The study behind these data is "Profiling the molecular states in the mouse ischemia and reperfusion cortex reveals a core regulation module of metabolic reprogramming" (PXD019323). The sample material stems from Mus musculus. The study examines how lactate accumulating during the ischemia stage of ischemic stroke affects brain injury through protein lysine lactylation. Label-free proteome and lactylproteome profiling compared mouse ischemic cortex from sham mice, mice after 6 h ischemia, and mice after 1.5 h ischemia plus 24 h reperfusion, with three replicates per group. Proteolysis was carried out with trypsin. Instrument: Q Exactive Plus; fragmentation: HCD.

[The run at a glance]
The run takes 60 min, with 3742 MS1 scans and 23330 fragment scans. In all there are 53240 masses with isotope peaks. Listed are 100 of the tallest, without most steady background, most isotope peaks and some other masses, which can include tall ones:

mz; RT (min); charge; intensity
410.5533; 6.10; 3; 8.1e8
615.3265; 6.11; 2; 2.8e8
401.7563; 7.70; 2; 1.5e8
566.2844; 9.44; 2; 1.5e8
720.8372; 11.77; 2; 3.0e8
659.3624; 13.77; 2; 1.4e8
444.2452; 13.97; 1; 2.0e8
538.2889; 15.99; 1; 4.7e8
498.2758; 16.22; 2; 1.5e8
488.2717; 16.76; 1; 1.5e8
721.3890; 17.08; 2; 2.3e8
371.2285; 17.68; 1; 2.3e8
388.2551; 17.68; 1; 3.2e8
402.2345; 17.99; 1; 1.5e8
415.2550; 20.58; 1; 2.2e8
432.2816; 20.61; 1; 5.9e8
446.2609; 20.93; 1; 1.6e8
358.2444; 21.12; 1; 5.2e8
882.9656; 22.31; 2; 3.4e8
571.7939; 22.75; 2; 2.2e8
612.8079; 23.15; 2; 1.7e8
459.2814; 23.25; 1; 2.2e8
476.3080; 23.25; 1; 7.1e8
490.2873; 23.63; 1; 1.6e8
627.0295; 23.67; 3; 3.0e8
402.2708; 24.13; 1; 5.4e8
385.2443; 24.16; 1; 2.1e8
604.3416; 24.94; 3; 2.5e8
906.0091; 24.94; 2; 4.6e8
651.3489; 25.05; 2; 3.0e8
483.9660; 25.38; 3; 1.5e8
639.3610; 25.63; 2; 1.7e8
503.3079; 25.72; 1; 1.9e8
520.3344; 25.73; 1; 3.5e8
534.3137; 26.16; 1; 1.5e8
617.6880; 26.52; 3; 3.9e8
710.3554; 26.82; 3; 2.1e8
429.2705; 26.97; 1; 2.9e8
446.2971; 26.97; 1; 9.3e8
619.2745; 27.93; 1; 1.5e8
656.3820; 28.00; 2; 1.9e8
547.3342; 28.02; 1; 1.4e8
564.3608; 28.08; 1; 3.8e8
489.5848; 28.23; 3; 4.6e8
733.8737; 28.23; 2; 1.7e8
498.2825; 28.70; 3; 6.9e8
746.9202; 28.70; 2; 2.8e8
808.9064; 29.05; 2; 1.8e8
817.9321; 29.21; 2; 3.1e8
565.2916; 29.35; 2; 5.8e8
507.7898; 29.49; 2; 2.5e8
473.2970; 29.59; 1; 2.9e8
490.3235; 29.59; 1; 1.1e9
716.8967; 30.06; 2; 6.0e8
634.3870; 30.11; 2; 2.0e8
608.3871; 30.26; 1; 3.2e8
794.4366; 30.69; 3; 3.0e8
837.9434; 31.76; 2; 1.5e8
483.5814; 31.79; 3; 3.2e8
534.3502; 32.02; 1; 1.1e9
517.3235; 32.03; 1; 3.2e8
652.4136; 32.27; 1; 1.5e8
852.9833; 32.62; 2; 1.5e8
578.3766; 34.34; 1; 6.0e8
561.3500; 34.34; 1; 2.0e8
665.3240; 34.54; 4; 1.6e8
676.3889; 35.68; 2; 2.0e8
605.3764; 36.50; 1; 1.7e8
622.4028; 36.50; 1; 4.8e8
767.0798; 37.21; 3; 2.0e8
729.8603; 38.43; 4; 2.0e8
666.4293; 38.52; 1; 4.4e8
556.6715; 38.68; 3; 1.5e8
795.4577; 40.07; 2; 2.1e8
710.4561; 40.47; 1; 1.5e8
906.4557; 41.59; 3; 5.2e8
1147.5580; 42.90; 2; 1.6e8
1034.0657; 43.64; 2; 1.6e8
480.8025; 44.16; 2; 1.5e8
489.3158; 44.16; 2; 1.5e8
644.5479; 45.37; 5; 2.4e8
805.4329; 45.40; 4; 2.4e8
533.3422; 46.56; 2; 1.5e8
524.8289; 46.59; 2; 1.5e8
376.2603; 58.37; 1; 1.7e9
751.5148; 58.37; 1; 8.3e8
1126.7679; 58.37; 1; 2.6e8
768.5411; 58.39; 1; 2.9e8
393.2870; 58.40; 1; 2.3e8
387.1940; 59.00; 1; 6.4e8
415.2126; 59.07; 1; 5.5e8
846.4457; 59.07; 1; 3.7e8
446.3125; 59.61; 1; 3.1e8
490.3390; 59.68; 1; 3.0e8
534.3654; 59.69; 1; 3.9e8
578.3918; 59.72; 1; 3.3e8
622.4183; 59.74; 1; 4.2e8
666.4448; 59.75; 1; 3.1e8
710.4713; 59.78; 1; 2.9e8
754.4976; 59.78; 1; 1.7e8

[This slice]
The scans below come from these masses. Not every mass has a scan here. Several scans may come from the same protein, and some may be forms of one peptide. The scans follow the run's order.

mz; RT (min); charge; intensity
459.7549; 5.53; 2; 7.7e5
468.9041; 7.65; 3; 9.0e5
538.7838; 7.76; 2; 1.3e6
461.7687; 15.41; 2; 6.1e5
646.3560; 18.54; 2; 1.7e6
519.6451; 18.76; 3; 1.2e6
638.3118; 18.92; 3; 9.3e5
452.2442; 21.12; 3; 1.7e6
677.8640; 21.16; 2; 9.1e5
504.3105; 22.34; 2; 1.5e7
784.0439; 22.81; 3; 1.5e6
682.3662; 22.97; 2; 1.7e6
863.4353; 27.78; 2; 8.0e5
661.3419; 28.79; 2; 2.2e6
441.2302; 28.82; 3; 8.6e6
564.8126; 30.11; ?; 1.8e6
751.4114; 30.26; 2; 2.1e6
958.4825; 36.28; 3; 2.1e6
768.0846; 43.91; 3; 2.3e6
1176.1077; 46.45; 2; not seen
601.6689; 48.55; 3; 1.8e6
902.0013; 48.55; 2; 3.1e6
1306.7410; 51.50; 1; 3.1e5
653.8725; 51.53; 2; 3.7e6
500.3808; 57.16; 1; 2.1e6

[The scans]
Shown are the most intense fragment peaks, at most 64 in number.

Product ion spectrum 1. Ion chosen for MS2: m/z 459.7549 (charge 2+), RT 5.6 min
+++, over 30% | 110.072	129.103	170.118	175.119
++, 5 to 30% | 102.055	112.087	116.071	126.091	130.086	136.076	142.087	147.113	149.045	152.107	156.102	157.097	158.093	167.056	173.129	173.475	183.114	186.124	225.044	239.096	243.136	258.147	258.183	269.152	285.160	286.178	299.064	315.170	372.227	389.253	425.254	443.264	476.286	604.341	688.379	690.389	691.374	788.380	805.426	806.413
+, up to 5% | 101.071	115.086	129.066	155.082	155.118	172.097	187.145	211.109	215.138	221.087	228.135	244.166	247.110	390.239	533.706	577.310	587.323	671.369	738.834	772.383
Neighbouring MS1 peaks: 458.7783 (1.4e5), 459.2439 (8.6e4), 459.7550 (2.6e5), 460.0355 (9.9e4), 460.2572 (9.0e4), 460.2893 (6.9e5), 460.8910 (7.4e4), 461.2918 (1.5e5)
Explained peaks:
- y1 +R, 175.119
- y2 +K[hydroxyisobutyryl], 389.253
- y3 +S, 476.286
- y4 +Q, 604.341
- y5 +S, 691.374
- y6 +N, 805.426
- b2 +LN, 228.135
- b3 +S, 315.170
- y1-17, 158.093
- y2-17, 372.227
- y4-17, 587.323
- y6-17, 788.380
- b2-17, 211.109
- imm Q, 101.071
- imm R-17, 112.087
Assignment: LNSQSK[hydroxyisobutyryl]R (confidence 90%)
Source protein: Dynactin subunit 1 (Dctn1, O08788)

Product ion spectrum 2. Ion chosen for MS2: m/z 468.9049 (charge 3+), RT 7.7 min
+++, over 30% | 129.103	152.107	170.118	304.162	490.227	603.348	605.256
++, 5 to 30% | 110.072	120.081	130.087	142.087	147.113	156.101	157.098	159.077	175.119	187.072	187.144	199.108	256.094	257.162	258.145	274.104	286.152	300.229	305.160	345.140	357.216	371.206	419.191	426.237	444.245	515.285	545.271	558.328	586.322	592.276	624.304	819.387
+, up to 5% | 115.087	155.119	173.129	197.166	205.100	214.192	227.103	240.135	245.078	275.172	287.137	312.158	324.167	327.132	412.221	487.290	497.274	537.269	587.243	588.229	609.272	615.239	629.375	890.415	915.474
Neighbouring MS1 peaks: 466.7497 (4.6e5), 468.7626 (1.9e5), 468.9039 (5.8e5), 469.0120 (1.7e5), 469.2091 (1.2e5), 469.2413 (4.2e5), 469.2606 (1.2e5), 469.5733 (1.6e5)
Explained peaks:
- y1 +R, 175.119
- y2 +E, 304.162
- y3 +D, 419.191
- y4 +A, 490.227
- y5 +D, 605.256
- y6 +K[hydroxyisobutyryl], 819.387
- y7 +A, 890.415
- b3 +KLD, 357.216
- b4 +S, 444.245
- b5 +A, 515.285
- b5(2+), 258.145
- b6 +A, 586.322
- b8 +K[hydroxyisobutyryl]D, 915.474
- y2-18, 286.152
- y2-17, 287.137
- y5-18, 587.243
- y5-17, 588.229
- b4-18, 426.237
- b5-18, 497.274
- a2, 214.192
- a5, 487.290
- a6, 558.328
- int(SA), 159.077
- int(DA), 187.072
- int(DE), 245.078
- int(DSA-18), 256.094
- int(DSA), 274.104
- int(DSAA), 345.140
Assignment: KLDSAAK[hydroxyisobutyryl]DADER (confidence 90%)
Source protein: Dynactin subunit 1 (Dctn1, O08788)

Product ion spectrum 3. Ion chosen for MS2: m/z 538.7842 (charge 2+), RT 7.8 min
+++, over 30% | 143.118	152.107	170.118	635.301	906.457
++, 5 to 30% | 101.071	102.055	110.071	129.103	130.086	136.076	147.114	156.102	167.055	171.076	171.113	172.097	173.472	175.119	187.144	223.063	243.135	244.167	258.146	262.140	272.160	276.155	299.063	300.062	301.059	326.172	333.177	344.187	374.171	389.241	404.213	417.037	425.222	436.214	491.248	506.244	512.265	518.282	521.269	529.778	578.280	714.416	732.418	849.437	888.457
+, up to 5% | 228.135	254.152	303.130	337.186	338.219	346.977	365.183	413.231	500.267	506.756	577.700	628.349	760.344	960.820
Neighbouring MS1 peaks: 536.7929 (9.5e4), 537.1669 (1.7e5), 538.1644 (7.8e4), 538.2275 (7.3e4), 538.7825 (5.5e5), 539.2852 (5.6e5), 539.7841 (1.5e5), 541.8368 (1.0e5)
Explained peaks:
- y1 +K, 147.114
- y2 +D, 262.140
- y3 +A, 333.177
- y4 +A, 404.213
- y5 +S, 491.248
- y6 +S, 578.280
- y7 +G, 635.301
- y8 +K[hydroxyisobutyryl], 849.437
- y8(2+), 425.222
- y9 +G, 906.457
- b2 +GI, 171.113
- b3 +G, 228.135
- y1-18, 129.103
- y1-17, 130.086
- y9-18, 888.457
- a2, 143.118
- p-18(2+), 529.778
- int(GK[hydroxyisobutyryl]-28), 244.167
- int(GK[hydroxyisobutyryl]), 272.160
- int(GSSA), 303.130
Assignment: GIGK[hydroxyisobutyryl]GSSAADK (confidence 90%)
Source protein: Peroxisomal multifunctional enzyme type 2 (Hsd17b4, P51660)

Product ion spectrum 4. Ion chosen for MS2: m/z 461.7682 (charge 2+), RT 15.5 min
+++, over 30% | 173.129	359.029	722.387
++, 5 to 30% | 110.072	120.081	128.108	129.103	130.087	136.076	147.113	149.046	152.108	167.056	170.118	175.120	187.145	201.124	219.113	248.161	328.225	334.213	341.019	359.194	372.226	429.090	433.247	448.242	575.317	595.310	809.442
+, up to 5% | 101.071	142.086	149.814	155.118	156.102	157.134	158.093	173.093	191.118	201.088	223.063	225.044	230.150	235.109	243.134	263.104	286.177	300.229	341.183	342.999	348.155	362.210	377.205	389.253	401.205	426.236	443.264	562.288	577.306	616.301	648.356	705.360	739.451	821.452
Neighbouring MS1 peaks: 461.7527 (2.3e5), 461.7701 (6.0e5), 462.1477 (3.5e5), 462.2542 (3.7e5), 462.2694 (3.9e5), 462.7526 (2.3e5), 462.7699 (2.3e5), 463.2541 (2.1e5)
Explained peaks:
- y1 +K, 147.113
- y2 +T, 248.161
- y3 +E, 377.205
- y4 +A, 448.242
- y5 +F, 595.310
- y6 +K[hydroxyisobutyryl], 809.442
- b2 +IK[hydroxyisobutyryl], 328.225
- y1-18, 129.103
- y1-17, 130.087
- y2-18, 230.150
- y3-18, 359.194
- y5-18, 577.306
- a2, 300.229
- imm F, 120.081
Assignment: IK[hydroxyisobutyryl]FAETK (confidence 90%)
Source protein: Dynactin subunit 1 (Dctn1, O08788)

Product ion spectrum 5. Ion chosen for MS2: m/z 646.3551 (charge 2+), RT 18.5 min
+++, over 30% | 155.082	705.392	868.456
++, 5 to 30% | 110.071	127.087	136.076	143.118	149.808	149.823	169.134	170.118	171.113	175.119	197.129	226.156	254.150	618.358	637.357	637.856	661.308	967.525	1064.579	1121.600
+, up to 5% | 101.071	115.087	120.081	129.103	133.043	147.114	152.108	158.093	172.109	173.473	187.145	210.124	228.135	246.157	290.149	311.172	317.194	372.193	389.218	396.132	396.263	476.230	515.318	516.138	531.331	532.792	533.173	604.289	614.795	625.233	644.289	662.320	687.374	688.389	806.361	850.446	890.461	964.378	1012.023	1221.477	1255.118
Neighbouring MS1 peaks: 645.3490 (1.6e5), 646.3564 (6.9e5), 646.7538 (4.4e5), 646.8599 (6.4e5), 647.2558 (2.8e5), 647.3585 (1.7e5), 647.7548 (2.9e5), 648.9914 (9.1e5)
Explained peaks:
- y1 +R, 175.119
- y2 +A, 246.157
- y3 +A, 317.194
- y4 +K[hydroxyisobutyryl], 531.331
- y5 +S, 618.358
- y6 +S, 705.392
- y7 +Y, 868.456
- y8 +V, 967.525
- y9 +P, 1064.579
- y9(2+), 532.792
- y10 +G, 1121.600
- b2 +GI, 171.113
- b3 +G, 228.135
- y1-17, 158.093
- y7-18, 850.446
- b3-18, 210.124
- a2, 143.118
- p-18(2+), 637.357
- int(GP-28), 127.087
- int(GP), 155.082
- int(PV-28), 169.134
- int(PV), 197.129
- int(GPV), 254.150
- imm Y, 136.076
- p-18(2+) M+1, 637.856
Assignment: GIGPVYSSK[hydroxyisobutyryl]AAR (confidence 90%)
Source protein: Adenylosuccinate synthetase isozyme 2 (Adss2, P46664)

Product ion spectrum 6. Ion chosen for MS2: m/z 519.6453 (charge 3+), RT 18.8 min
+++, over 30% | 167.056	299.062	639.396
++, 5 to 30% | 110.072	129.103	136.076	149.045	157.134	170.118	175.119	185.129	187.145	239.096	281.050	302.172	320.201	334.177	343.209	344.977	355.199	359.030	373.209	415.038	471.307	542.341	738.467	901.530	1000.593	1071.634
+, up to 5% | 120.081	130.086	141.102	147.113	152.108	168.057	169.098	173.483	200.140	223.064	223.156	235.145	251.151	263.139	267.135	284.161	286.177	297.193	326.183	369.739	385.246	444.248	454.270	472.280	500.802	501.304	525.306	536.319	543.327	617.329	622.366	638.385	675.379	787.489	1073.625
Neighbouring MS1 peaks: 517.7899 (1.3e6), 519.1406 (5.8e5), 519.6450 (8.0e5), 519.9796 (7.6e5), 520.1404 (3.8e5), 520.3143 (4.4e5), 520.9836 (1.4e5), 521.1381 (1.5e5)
Explained peaks:
- y1 +R, 175.119
- y3 +PA, 343.209
- y4 +K, 471.307
- y5 +A, 542.341
- y6 +P, 639.396
- y6(2+), 320.201
- y7 +V, 738.467
- y7(2+), 369.739
- y8 +Y, 901.530
- y9 +V, 1000.593
- y9(2+), 500.802
- y10 +A, 1071.634
- y10(2+), 536.319
- b2 +IA, 185.129
- y3-17, 326.183
- y6-17, 622.366
- b6-18, 638.385
- a2, 157.134
- int(PAK), 297.193
- int(AVY), 334.177
- int(ASK[hydroxyisobutyryl]-18), 355.199
- int(ASK[hydroxyisobutyryl]), 373.209
- int(K[hydroxyisobutyryl]AV), 385.246
- int(ASK[hydroxyisobutyryl]A), 444.248
- int(SK[hydroxyisobutyryl]AV), 472.280
- imm Y, 136.076
- y9(2+) M+1, 501.304
Assignment: IASK[hydroxyisobutyryl]AVYVPAKPAR (confidence 90%)
Source protein: SH3 and multiple ankyrin repeat domains protein 2 (Shank2, Q80Z38)

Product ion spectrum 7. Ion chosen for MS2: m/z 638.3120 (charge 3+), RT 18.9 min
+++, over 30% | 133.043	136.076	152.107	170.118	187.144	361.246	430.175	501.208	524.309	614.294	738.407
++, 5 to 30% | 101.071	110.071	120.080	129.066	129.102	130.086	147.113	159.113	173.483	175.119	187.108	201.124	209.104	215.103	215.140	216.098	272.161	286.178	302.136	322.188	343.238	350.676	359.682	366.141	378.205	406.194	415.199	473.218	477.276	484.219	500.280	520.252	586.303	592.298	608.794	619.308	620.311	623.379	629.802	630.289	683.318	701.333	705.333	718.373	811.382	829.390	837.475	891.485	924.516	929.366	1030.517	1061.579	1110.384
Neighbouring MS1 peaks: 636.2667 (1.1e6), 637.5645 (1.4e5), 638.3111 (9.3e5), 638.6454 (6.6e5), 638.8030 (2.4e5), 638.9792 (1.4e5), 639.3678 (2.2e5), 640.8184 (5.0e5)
Explained peaks:
- y1 +K, 147.113
- y2 +K[hydroxyisobutyryl], 361.246
- y3 +Y, 524.309
- y4 +V, 623.379
- y5 +D, 738.407
- y6 +V, 837.475
- y7 +S, 924.516
- b3 +YEH, 430.175
- b4 +A, 501.208
- b5 +L, 614.294
- b6 +S, 701.333
- b7 +Q, 829.390
- b7(2+), 415.199
- y1-18, 129.102
- y1-17, 130.086
- y2-18, 343.238
- b6-18, 683.318
- b7-18, 811.382
- b7-18(2+), 406.194
- a4, 473.218
- a5, 586.303
- int(SV-28), 159.113
- int(SV), 187.108
- int(LS), 201.124
- int(HA), 209.104
- int(VD), 215.103
- int(SQ), 216.098
- int(ALS), 272.161
- int(SVD), 302.136
- int(HAL), 322.188
- int(YK[hydroxyisobutyryl]), 378.205
- int(VYK[hydroxyisobutyryl]), 477.276
- int(DVYK[hydroxyisobutyryl]), 592.298
- imm Q, 101.071
- imm H, 110.071
- imm C(cam), 133.043
- imm Y, 136.076
Assignment: YEHALSQC[Carbamidomethyl]SVDVYK[hydroxyisobutyryl]K (confidence 90%)
Source protein: Dynactin subunit 1 (Dctn1, O08788)

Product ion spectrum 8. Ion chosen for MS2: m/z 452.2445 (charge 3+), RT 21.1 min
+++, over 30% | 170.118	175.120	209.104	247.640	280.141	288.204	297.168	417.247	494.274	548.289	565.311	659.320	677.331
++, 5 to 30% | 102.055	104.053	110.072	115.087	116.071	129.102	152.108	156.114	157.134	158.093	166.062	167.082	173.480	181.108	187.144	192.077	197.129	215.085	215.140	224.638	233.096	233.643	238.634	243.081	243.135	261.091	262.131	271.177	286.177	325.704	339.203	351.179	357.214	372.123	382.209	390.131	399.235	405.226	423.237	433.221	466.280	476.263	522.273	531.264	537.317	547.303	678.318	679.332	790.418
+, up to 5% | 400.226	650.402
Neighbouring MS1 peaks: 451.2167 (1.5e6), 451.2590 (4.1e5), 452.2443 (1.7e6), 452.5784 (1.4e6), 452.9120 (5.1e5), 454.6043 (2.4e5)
Explained peaks:
- y1 +R, 175.120
- y2 +L, 288.204
- y3 +E, 417.247
- y4 +M, 548.289
- y5 +E, 677.331
- y6 +I, 790.418
- b2 +AH, 209.104
- b3 +A, 280.141
- b4 +K[hydroxyisobutyryl], 494.274
- b4(2+), 247.640
- b5 +A, 565.311
- y1-17, 158.093
- y2-17, 271.177
- y3-18, 399.235
- y4-17, 531.264
- y5-18, 659.320
- b3-18, 262.131
- b4-18, 476.263
- b4-18(2+), 238.634
- b5-18, 547.303
- a2, 181.108
- a4, 466.280
- a5, 537.317
- int(IE-28), 215.140
- int(EM-28), 233.096
- int(EM-18), 243.081
- int(IE), 243.135
- int(EM), 261.091
- int(AK[hydroxyisobutyryl]), 286.177
- int(AK[hydroxyisobutyryl]A), 357.214
- int(EME-18), 372.123
- int(EME), 390.131
- int(HAK[hydroxyisobutyryl]), 423.237
- imm E, 102.055
- imm M, 104.053
- imm H, 110.072
Assignment: AHAK[hydroxyisobutyryl]AIEMELR (confidence 90%)
Source protein: Dynactin subunit 1 (Dctn1, O08788)

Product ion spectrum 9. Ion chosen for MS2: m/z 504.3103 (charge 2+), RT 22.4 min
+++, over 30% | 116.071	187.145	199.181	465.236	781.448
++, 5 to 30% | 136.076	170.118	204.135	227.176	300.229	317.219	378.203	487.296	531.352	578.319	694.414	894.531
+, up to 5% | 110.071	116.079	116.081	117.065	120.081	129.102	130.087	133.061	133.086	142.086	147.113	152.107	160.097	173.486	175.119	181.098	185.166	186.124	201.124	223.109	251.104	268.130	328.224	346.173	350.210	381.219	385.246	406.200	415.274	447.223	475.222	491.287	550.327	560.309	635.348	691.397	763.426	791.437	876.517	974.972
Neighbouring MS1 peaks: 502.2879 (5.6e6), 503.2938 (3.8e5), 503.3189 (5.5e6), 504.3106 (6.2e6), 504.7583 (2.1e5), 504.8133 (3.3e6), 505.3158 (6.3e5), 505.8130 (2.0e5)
Explained peaks:
- y1 +K, 147.113
- y2 +G, 204.135
- y3 +I, 317.219
- y4 +K[hydroxyisobutyryl], 531.352
- y5 +Y, 694.414
- y6 +S, 781.448
- y7 +L, 894.531
- b2 +IL, 227.176
- y1-18, 129.102
- y1-17, 130.087
- y2-18, 186.124
- y7-18, 876.517
- a2, 199.181
- int(K[hydroxyisobutyryl]IG), 385.246
- int(SYK[hydroxyisobutyryl]-18), 447.223
- int(SYK[hydroxyisobutyryl]), 465.236
- int(YK[hydroxyisobutyryl]I), 491.287
- int(LSYK[hydroxyisobutyryl]), 578.319
- imm Y, 136.076
Assignment: ILSYK[hydroxyisobutyryl]IGK (confidence 90%)
Source protein: F-actin-capping protein subunit alpha-2 (Capza2, P47754) (or a close relative)

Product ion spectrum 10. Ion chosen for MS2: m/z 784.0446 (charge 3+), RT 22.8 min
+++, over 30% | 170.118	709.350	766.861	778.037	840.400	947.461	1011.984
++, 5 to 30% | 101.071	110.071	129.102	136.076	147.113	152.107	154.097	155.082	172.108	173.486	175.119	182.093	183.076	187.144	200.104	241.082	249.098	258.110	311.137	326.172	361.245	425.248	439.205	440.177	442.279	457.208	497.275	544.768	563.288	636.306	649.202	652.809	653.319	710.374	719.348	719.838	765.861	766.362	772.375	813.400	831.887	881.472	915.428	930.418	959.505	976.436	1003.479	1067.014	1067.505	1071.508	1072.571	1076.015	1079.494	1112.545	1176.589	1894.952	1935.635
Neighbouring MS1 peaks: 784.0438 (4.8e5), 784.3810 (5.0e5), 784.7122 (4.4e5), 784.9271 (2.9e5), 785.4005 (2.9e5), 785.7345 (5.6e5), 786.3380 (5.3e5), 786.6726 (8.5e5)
Explained peaks:
- y1 +R, 175.119
- y4 +PGL, 442.279
- y9(2+), 544.768
- y11(2+) +SE, 652.809
- y12(2+) +L, 709.350
- y13(2+) +D, 766.861
- y14(2+) +F, 840.400
- y15(2+) +K[hydroxyisobutyryl], 947.461
- y16(2+) +E, 1011.984
- y17(2+) +Q, 1076.015
- b2 +QA, 200.104
- b4 +QE, 457.208
- y4-17, 425.248
- y9-17, 1071.508
- y14-17(2+), 831.887
- y16-17(2+), 1003.479
- y17-18(2+), 1067.014
- y17-17(2+), 1067.505
- b2-18, 182.093
- b2-17, 183.076
- b3-17, 311.137
- b4-17, 440.177
- b7-18, 915.428
- b18-18(2+), 1079.494
- a1, 101.071
- a2, 172.108
- p-18(3+), 778.037
- int(PG), 155.082
- int(QE), 258.110
Assignment: QAQEK[hydroxyisobutyryl]FDLSENC[Carbamidomethyl]SERPGLR (confidence 90%)
Source protein: Dynactin subunit 1 (Dctn1, O08788)

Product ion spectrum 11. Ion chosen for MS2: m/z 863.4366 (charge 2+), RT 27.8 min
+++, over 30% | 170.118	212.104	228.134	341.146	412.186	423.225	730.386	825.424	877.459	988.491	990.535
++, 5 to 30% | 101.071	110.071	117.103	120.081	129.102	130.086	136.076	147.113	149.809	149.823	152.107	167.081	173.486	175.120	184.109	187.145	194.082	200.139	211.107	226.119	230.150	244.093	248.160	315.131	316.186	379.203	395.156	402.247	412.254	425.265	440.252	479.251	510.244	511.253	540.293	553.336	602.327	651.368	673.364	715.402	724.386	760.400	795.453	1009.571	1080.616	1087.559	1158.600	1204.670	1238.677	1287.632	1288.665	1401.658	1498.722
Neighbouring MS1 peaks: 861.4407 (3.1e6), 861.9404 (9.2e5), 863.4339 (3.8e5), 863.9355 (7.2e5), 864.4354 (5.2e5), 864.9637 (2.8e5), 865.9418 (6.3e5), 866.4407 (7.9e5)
Explained peaks:
- y1 +K, 147.113
- y2 +T, 248.160
- y3 +M, 379.203
- y4 +M, 510.244
- y5 +K[hydroxyisobutyryl], 724.386
- y6 +T, 825.424
- y7 +Y, 988.491
- y8 +V, 1087.559
- y9 +A, 1158.600
- y10 +E, 1287.632
- y11 +N, 1401.658
- y12 +P, 1498.722
- b2 +VQ, 228.134
- y1-18, 129.102
- y1-17, 130.086
- y2-18, 230.150
- b2-17, 211.107
- a2, 200.139
- int(NEA), 315.131
- int(PNE), 341.146
- int(PNEA), 412.186
- int(YTK[hydroxyisobutyryl]), 479.251
- int(PNEAV), 511.253
- imm Q, 101.071
- imm Y, 136.076
Assignment: VQPNEAVYTK[hydroxyisobutyryl]MMTK (confidence 90%)
Source protein: Glucose-6-phosphate 1-dehydrogenase X (G6pdx, Q00612)

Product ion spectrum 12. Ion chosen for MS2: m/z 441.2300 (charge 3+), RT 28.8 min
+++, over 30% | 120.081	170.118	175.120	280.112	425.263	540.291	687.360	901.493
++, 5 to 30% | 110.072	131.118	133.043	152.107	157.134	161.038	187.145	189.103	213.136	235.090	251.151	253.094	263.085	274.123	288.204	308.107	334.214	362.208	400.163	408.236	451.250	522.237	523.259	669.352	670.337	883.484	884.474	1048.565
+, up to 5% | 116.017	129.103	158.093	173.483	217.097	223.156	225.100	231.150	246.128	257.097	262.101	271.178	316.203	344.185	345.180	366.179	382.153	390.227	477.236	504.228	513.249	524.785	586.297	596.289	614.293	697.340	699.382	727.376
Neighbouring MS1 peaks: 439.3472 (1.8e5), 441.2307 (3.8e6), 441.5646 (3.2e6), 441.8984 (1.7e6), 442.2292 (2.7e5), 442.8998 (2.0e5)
Explained peaks:
- y1 +R, 175.120
- y2 +L, 288.204
- y3 +H, 425.263
- y3(2+), 213.136
- y4 +D, 540.291
- y5 +F, 687.360
- y5(2+), 344.185
- y6 +K[hydroxyisobutyryl], 901.493
- y6(2+), 451.250
- y7 +F, 1048.565
- y7(2+), 524.785
- b2 +IC[Carbamidomethyl], 274.123
- y1-17, 158.093
- y2-17, 271.178
- y3-17, 408.236
- y5-18, 669.352
- y5-17, 670.337
- y6-18, 883.484
- y6-17, 884.474
- y8-17(2+), 596.289
- a2, 246.128
- int(HL-28), 223.156
- int(DH-28), 225.100
- int(HL), 251.151
- int(DH), 253.094
- int(C[Carbamidomethyl]F-28), 280.112
- int(C[Carbamidomethyl]F), 308.107
- int(FK[hydroxyisobutyryl]-28), 334.214
- int(FK[hydroxyisobutyryl]), 362.208
- int(DHL), 366.179
- int(FDH), 400.163
- int(K[hydroxyisobutyryl]FD), 477.236
- int(FDHL), 513.249
- int(C[Carbamidomethyl]FK[hydroxyisobutyryl]), 522.237
- int(K[hydroxyisobutyryl]FDH), 614.293
- imm H, 110.072
- imm F, 120.081
- imm C(cam), 133.043
Assignment: IC[Carbamidomethyl]FK[hydroxyisobutyryl]FDHLR (confidence 90%)
Source protein: F-actin-capping protein subunit alpha-2 (Capza2, P47754)

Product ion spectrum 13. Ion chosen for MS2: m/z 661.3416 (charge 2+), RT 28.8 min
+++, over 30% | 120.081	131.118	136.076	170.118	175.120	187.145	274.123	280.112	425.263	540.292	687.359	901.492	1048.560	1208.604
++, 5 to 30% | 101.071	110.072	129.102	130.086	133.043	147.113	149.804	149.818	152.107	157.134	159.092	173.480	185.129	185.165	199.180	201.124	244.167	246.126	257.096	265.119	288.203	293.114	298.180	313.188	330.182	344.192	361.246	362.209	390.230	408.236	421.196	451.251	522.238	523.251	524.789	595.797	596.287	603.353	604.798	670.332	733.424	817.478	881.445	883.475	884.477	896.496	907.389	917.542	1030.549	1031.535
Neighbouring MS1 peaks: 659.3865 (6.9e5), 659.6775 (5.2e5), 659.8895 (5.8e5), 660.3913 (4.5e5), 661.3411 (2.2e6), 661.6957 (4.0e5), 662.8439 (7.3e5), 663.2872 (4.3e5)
The same neutral mass as scan 12, in a different charge state and at about the same time. The peaks in common include that scan's y2, y3, y4, y5, y6, y6(2+), y7 and y7(2+).
Explained peaks:
- y1 +R, 175.120
- y2 +L, 288.203
- y3 +H, 425.263
- y4 +D, 540.292
- y5 +F, 687.359
- y6 +K[hydroxyisobutyryl], 901.492
- y6(2+), 451.251
- y7 +F, 1048.560
- y7(2+), 524.789
- y8 +C[Carbamidomethyl], 1208.604
- y8(2+), 604.798
- b2 +IC[Carbamidomethyl], 274.123
- b3 +F, 421.196
- y3-17, 408.236
- y5-17, 670.332
- y6-18, 883.475
- y6-17, 884.477
- y7-18, 1030.549
- y7-17, 1031.535
- y8-18(2+), 595.797
- y8-17(2+), 596.287
- a2, 246.126
- int(FK[hydroxyisobutyryl]), 362.209
- int(C[Carbamidomethyl]FK[hydroxyisobutyryl]), 522.238
- imm H, 110.072
- imm F, 120.081
- imm C(cam), 133.043
Assignment: IC[Carbamidomethyl]FK[hydroxyisobutyryl]FDHLR (confidence 90%)
Source protein: F-actin-capping protein subunit alpha-2 (Capza2, P47754)

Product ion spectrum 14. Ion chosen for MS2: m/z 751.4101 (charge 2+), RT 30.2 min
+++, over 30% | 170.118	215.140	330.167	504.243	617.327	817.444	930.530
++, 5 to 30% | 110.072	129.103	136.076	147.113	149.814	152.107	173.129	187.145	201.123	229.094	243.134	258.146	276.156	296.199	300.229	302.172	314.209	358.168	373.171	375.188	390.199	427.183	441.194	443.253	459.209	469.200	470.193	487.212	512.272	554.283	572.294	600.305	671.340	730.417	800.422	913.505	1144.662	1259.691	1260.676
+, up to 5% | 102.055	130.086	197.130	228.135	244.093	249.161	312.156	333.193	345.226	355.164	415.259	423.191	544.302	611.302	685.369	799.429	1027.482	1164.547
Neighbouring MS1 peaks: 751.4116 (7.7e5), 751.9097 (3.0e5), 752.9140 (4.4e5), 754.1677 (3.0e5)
Explained peaks:
- y1 +K, 147.113
- y2 +E, 276.156
- y3 +N, 390.199
- y4 +N, 504.243
- y5 +L, 617.327
- y6 +L, 730.417
- y7 +S, 817.444
- y8 +I, 930.530
- y9 +K[hydroxyisobutyryl], 1144.662
- y10 +D, 1259.691
- b2 +LE, 243.134
- b4 +DK[hydroxyisobutyryl], 572.294
- b7(2+) +ISL, 443.253
- y1-18, 129.103
- y1-17, 130.086
- y2-18, 258.146
- y3-17, 373.171
- y4-17, 487.212
- y5-17, 600.305
- y7-18, 799.429
- y7-17, 800.422
- y8-17, 913.505
- b4-18, 554.283
- a2, 215.140
- a3, 330.167
- a4, 544.302
- int(IS-28), 173.129
- int(IS), 201.123
- int(LN), 228.135
- int(NN), 229.094
- int(NE), 244.093
- int(ISL-18), 296.199
- int(ISL), 314.209
- int(K[hydroxyisobutyryl]IS), 415.259
- int(EDK[hydroxyisobutyryl]), 459.209
- imm E, 102.055
Assignment: LEDK[hydroxyisobutyryl]ISLLNNEK (confidence 90%)
Source protein: RAB11-binding protein RELCH (Relch, Q148V7)

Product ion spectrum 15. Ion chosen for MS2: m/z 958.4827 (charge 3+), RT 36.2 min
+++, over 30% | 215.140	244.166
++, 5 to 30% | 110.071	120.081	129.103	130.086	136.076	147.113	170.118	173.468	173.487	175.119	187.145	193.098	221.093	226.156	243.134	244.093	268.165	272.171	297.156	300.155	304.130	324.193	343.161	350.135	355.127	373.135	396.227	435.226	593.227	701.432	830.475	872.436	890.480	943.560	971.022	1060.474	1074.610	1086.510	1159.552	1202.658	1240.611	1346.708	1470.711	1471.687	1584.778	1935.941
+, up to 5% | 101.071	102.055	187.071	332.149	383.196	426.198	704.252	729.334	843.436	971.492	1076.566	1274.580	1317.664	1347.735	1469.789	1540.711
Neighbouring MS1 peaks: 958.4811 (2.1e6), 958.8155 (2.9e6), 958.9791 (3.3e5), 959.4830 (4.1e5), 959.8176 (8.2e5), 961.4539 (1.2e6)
Explained peaks:
- y1 +K, 147.113
- y2 +P, 244.166
- y12, 1346.708
- b2 +IE, 243.134
- b3 +G, 300.155
- y1-18, 129.103
- y1-17, 130.086
- y2-18, 226.156
- a2, 215.140
- int(DQV), 343.161
- int(EGY), 350.135
- int(EDQ-18), 355.127
- int(EDQ), 373.135
- imm Q, 101.071
- imm E, 102.055
- imm H, 110.071
- imm F, 120.081
- imm Y, 136.076
Assignment: IEGYEDQVLITEHGDLGNGK[hydroxyisobutyryl]FLDPK (confidence 25%); alternatively other (confidence 75%)
Source protein: F-actin-capping protein subunit alpha-2 (Capza2, P47754), if the peptide is right

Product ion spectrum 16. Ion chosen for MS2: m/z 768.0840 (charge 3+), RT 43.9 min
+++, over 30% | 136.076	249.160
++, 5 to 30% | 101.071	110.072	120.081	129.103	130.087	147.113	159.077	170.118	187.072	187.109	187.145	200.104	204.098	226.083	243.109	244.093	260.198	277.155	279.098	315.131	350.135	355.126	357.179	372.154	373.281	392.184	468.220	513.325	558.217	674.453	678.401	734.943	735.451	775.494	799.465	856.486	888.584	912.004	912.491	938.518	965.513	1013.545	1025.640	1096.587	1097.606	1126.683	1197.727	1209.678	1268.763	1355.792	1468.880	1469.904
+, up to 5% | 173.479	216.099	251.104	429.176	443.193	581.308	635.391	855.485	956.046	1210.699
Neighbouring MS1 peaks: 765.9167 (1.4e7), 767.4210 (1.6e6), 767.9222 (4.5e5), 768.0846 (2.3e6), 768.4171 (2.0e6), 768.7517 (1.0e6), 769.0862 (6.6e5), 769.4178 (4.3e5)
Explained peaks:
- y1 +K, 147.113
- y2 +L, 260.198
- y3 +L, 373.281
- y3(2+), 187.145
- y5 +SK[hydroxyisobutyryl], 674.453
- y6 +T, 775.494
- y7 +L, 888.584
- y8 +H, 1025.640
- y8(2+), 513.325
- y9 +T, 1126.683
- y10 +A, 1197.727
- y11 +A, 1268.763
- y12 +S, 1355.792
- y12(2+), 678.401
- y13 +L, 1468.880
- y13(2+), 734.943
- y14(2+) +E, 799.465
- y15(2+) +N, 856.486
- y18(2+) +DAQ, 1013.545
- b2 +IY, 277.155
- b3 +D, 392.184
- y1-18, 129.103
- y1-17, 130.087
- y16-17(2+), 912.004
- a2, 249.160
- int(SA), 159.077
- int(DA), 187.072
- int(AQ), 200.104
- int(NE-28), 216.099
- int(NE-18), 226.083
- int(QN), 243.109
- int(NE), 244.093
- int(YD-28), 251.104
- int(YD), 279.098
- int(DAQ), 315.131
- int(YDA), 350.135
- int(NEL), 357.179
- int(QNE), 372.154
- int(DAQN), 429.176
- int(AQNE), 443.193
- imm Q, 101.071
- imm H, 110.072
- imm Y, 136.076
- y13(2+) M+1, 735.451
Assignment: IYDAQNELSAATHLTSK[hydroxyisobutyryl]LLK (confidence 90%)
Source protein: DCC-interacting protein 13-alpha (Appl1, Q8K3H0)

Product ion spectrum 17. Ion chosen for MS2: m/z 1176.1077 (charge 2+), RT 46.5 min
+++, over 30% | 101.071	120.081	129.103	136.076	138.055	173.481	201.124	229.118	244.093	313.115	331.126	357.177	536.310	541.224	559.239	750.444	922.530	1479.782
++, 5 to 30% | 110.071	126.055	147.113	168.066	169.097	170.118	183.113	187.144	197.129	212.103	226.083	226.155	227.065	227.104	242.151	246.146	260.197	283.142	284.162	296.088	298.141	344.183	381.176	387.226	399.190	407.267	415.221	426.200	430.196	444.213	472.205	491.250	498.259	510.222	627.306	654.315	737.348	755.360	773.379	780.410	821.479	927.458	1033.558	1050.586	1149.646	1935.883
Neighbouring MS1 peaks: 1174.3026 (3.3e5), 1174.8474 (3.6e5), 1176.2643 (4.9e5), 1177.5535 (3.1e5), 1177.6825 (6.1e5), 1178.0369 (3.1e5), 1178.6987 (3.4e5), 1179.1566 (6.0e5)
Explained peaks:
- y1 +K, 147.113
- y2 +I, 260.197
- y3 +F, 407.267
- y4 +E, 536.310
- y5 +K[hydroxyisobutyryl], 750.444
- y6 +A, 821.479
- y7 +T, 922.530
- y8 +Q, 1050.586
- y9 +V, 1149.646
- y12 +SNE, 1479.782
- b2 +DI, 229.118
- b3 +Q, 357.177
- b4 +D, 472.205
- b5 +S, 559.239
- b7 +LT, 773.379
- y1-18, 129.103
- y8-17, 1033.558
- b5-18, 541.224
- b6-18, 654.315
- b7-18, 755.360
- a2, 201.124
- a4, 444.213
- int(IQ), 242.151
- int(QD), 244.093
- int(QDS-18), 313.115
- int(QDS), 331.126
- int(K[hydroxyisobutyryl]E), 344.183
- int(TAK[hydroxyisobutyryl]), 387.226
- int(AK[hydroxyisobutyryl]E), 415.221
- int(VSNE), 430.196
- int(K[hydroxyisobutyryl]EF), 491.250
- imm Q, 101.071
- imm F, 120.081
Assignment: DIQDSLTVSNEVQTAK[hydroxyisobutyryl]EFIK (confidence 90%)
Source protein: F-actin-capping protein subunit alpha-2 (Capza2, P47754)

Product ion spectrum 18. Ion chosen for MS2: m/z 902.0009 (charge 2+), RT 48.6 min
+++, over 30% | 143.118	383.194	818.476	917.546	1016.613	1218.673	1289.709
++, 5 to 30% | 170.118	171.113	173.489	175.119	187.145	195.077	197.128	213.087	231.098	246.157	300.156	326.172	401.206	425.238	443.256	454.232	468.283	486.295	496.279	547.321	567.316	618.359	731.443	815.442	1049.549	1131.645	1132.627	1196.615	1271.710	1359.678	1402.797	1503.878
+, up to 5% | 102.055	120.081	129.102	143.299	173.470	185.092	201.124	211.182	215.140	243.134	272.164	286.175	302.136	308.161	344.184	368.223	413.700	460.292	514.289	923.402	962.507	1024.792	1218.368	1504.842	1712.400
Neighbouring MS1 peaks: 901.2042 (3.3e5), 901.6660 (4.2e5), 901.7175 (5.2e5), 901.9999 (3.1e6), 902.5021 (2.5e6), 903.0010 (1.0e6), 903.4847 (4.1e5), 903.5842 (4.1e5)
Explained peaks:
- y1 +R, 175.119
- y2 +A, 246.157
- y3 +K[hydroxyisobutyryl], 460.292
- y4 +S, 547.321
- y5 +A, 618.359
- y6 +L, 731.443
- y7 +S, 818.476
- y8 +V, 917.546
- y9 +V, 1016.613
- y10 +D, 1131.645
- y11 +S, 1218.673
- y12 +A, 1289.709
- y13 +I, 1402.797
- b2 +GL, 171.113
- b3 +E, 300.156
- b4 +T, 401.206
- b5 +I, 514.289
- y12-18, 1271.710
- b4-18, 383.194
- b5-18, 496.279
- b6-18, 567.316
- a2, 143.118
- a3, 272.164
- a5, 486.295
- int(TI-28), 187.145
- int(TI-18), 197.128
- int(SL), 201.124
- int(ET-18), 213.087
- int(TI), 215.140
- int(ET), 231.098
- int(LE), 243.134
- int(K[hydroxyisobutyryl]A), 286.175
- int(SDV), 302.136
- int(LET-18), 326.172
- int(LET), 344.184
- imm E, 102.055
Assignment: GLETIASDVVSLASK[hydroxyisobutyryl]AR (confidence 90%)
Source protein: Dihydrolipoyllysine-residue acetyltransferase component of pyruvate dehydrogenase complex, mitochondrial (Dlat, Q8BMF4)

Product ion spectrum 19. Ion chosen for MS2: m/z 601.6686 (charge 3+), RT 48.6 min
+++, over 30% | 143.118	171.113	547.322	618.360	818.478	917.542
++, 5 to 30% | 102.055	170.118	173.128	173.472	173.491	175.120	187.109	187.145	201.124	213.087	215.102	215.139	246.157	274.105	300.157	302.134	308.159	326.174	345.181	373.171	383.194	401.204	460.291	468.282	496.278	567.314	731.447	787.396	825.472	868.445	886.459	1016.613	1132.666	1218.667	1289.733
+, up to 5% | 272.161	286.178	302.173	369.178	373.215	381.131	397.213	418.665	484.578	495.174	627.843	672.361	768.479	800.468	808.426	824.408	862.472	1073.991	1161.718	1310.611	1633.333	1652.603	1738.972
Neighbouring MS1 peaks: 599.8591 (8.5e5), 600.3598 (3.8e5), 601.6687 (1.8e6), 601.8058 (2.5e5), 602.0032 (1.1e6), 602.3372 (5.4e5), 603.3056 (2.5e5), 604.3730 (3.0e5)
Same neutral mass as scan 18, in a different charge state and at about the same time. The peaks in common include that scan's y3, y4, y5, y6, y7, y8, y9 and y11.
Explained peaks:
- y1 +R, 175.120
- y2 +A, 246.157
- y3 +K[hydroxyisobutyryl], 460.291
- y4 +S, 547.322
- y5 +A, 618.360
- y6 +L, 731.447
- y7 +S, 818.478
- y8 +V, 917.542
- y9 +V, 1016.613
- y11 +SD, 1218.667
- b2 +GL, 171.113
- b3 +E, 300.157
- b4 +T, 401.204
- b7 +IAS, 672.361
- b8 +D, 787.396
- b9 +V, 886.459
- y7-18, 800.468
- y15-17(2+), 808.426
- b4-18, 383.194
- b5-18, 496.278
- b6-18, 567.314
- b9-18, 868.445
- a2, 143.118
- a3, 272.161
- int(SL-28), 173.128
- int(VS), 187.109
- int(TI-28), 187.145
- int(SL), 201.124
- int(DV), 215.102
- int(TI), 215.139
- int(ASD), 274.105
- int(K[hydroxyisobutyryl]A), 286.178
- int(SDV), 302.134
- int(SK[hydroxyisobutyryl]), 302.173
- int(ASDV), 373.171
- imm E, 102.055
Assignment: GLETIASDVVSLASK[hydroxyisobutyryl]AR (confidence 90%)
Source protein: Dihydrolipoyllysine-residue acetyltransferase component of pyruvate dehydrogenase complex, mitochondrial (Dlat, Q8BMF4)

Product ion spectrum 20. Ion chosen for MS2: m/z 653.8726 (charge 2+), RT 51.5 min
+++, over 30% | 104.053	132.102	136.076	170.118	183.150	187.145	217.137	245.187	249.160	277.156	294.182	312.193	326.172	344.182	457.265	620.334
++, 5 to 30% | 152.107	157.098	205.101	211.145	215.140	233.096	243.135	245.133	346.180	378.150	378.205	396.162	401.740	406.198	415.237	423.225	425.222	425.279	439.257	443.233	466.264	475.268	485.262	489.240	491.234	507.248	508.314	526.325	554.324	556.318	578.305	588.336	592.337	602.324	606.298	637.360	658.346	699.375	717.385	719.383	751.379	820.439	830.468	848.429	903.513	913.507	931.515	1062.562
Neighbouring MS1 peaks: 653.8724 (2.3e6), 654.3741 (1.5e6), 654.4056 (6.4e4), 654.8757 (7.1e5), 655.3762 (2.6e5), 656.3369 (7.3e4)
Explained peaks:
- y1 +L, 132.102
- y2 +L, 245.187
- b2 +YL, 277.156
- b3 +E, 406.198
- b4 +K[hydroxyisobutyryl], 620.334
- b5 +P, 717.385
- b6 +I, 830.468
- b7 +T, 931.515
- b7(2+), 466.264
- b8 +M, 1062.562
- b4-18, 602.324
- b5-18, 699.375
- b7-18, 913.507
- a2, 249.160
- a3, 378.205
- a4, 592.337
- int(PI-28), 183.150
- int(IT-28), 187.145
- int(TM-28), 205.101
- int(PI), 211.145
- int(IT), 215.140
- int(ML-28), 217.137
- int(TM), 233.096
- int(LE), 243.135
- int(ML), 245.133
- int(K[hydroxyisobutyryl]P), 312.193
- int(EK[hydroxyisobutyryl]-18), 326.172
- int(EK[hydroxyisobutyryl]), 344.182
- int(ITM), 346.180
- int(K[hydroxyisobutyryl]PI), 425.279
- int(LEK[hydroxyisobutyryl]-18), 439.257
- int(PITM), 443.233
- int(LEK[hydroxyisobutyryl]), 457.265
- int(K[hydroxyisobutyryl]PIT), 526.325
- int(LEK[hydroxyisobutyryl]P), 554.324
- int(PITML), 556.318
- imm M, 104.053
- imm Y, 136.076
Assignment: YLEK[hydroxyisobutyryl]PITMLL (confidence 90%)
Source protein: Dihydrolipoyllysine-residue acetyltransferase component of pyruvate dehydrogenase complex, mitochondrial (Dlat, Q8BMF4)

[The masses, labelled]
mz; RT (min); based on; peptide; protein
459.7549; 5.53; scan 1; LNSQSK[hydroxyisobutyryl]R; Dctn1
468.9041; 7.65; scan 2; KLDSAAK[hydroxyisobutyryl]DADER; Dctn1
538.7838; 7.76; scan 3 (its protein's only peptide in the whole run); GIGK[hydroxyisobutyryl]GSSAADK; Hsd17b4 (rests on one peptide)
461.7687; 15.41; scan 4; IK[hydroxyisobutyryl]FAETK; Dctn1
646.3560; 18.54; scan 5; GIGPVYSSK[hydroxyisobutyryl]AAR; Adss2
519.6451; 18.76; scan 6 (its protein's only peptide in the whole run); IASK[hydroxyisobutyryl]AVYVPAKPAR; Shank2 (rests on one peptide)
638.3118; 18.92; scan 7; YEHALSQC[Carbamidomethyl]SVDVYK[hydroxyisobutyryl]K; Dctn1
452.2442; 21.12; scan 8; AHAK[hydroxyisobutyryl]AIEMELR; Dctn1
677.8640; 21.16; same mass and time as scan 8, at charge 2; AHAK[hydroxyisobutyryl]AIEMELR; Dctn1
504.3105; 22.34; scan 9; ILSYK[hydroxyisobutyryl]IGK; Capza2 (or a close relative)
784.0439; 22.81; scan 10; QAQEK[hydroxyisobutyryl]FDLSENC[Carbamidomethyl]SERPGLR; Dctn1
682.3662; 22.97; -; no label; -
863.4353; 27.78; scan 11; VQPNEAVYTK[hydroxyisobutyryl]MMTK; G6pdx
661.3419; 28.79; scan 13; IC[Carbamidomethyl]FK[hydroxyisobutyryl]FDHLR; Capza2
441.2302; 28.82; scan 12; IC[Carbamidomethyl]FK[hydroxyisobutyryl]FDHLR; Capza2
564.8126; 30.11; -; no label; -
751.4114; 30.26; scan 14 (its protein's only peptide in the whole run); LEDK[hydroxyisobutyryl]ISLLNNEK; Relch (rests on one peptide)
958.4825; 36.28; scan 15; IEGYEDQVLITEHGDLGNGK[hydroxyisobutyryl]FLDPK (only a guess); Capza2, if the peptide is right
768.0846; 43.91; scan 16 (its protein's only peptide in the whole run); IYDAQNELSAATHLTSK[hydroxyisobutyryl]LLK; Appl1 (rests on one peptide)
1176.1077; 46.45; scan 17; DIQDSLTVSNEVQTAK[hydroxyisobutyryl]EFIK; Capza2
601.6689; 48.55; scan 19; GLETIASDVVSLASK[hydroxyisobutyryl]AR; Dlat
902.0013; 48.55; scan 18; GLETIASDVVSLASK[hydroxyisobutyryl]AR; Dlat
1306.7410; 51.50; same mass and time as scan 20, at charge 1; YLEK[hydroxyisobutyryl]PITMLL; Dlat
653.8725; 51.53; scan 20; YLEK[hydroxyisobutyryl]PITMLL; Dlat
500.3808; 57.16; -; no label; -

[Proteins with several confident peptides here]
- Scans 1, 2, 4, 7, 8 and 10: 6 peptides of Dynactin subunit 1 (Dctn1, O08788). These scans cover residues 557-574, 625-643, 670-684, 979-990 and 1037-1043 of its 1281 residues.
- Scans 9, 12, 13 and 17: 3 peptides of F-actin-capping protein subunit alpha-2 (Capza2, P47754). These scans cover residues 94-102, 211-230 and 274-281 of its 286 residues. 1 of the peptides could also come from a close relative. Scan 15 may belong here too.
- Scans 18, 19 and 20: 2 peptides of Dihydrolipoyllysine-residue acetyltransferase component of pyruvate dehydrogenase complex, mitochondrial (Dlat, Q8BMF4). These scans cover residues 528-544 and 633-642 of its 642 residues.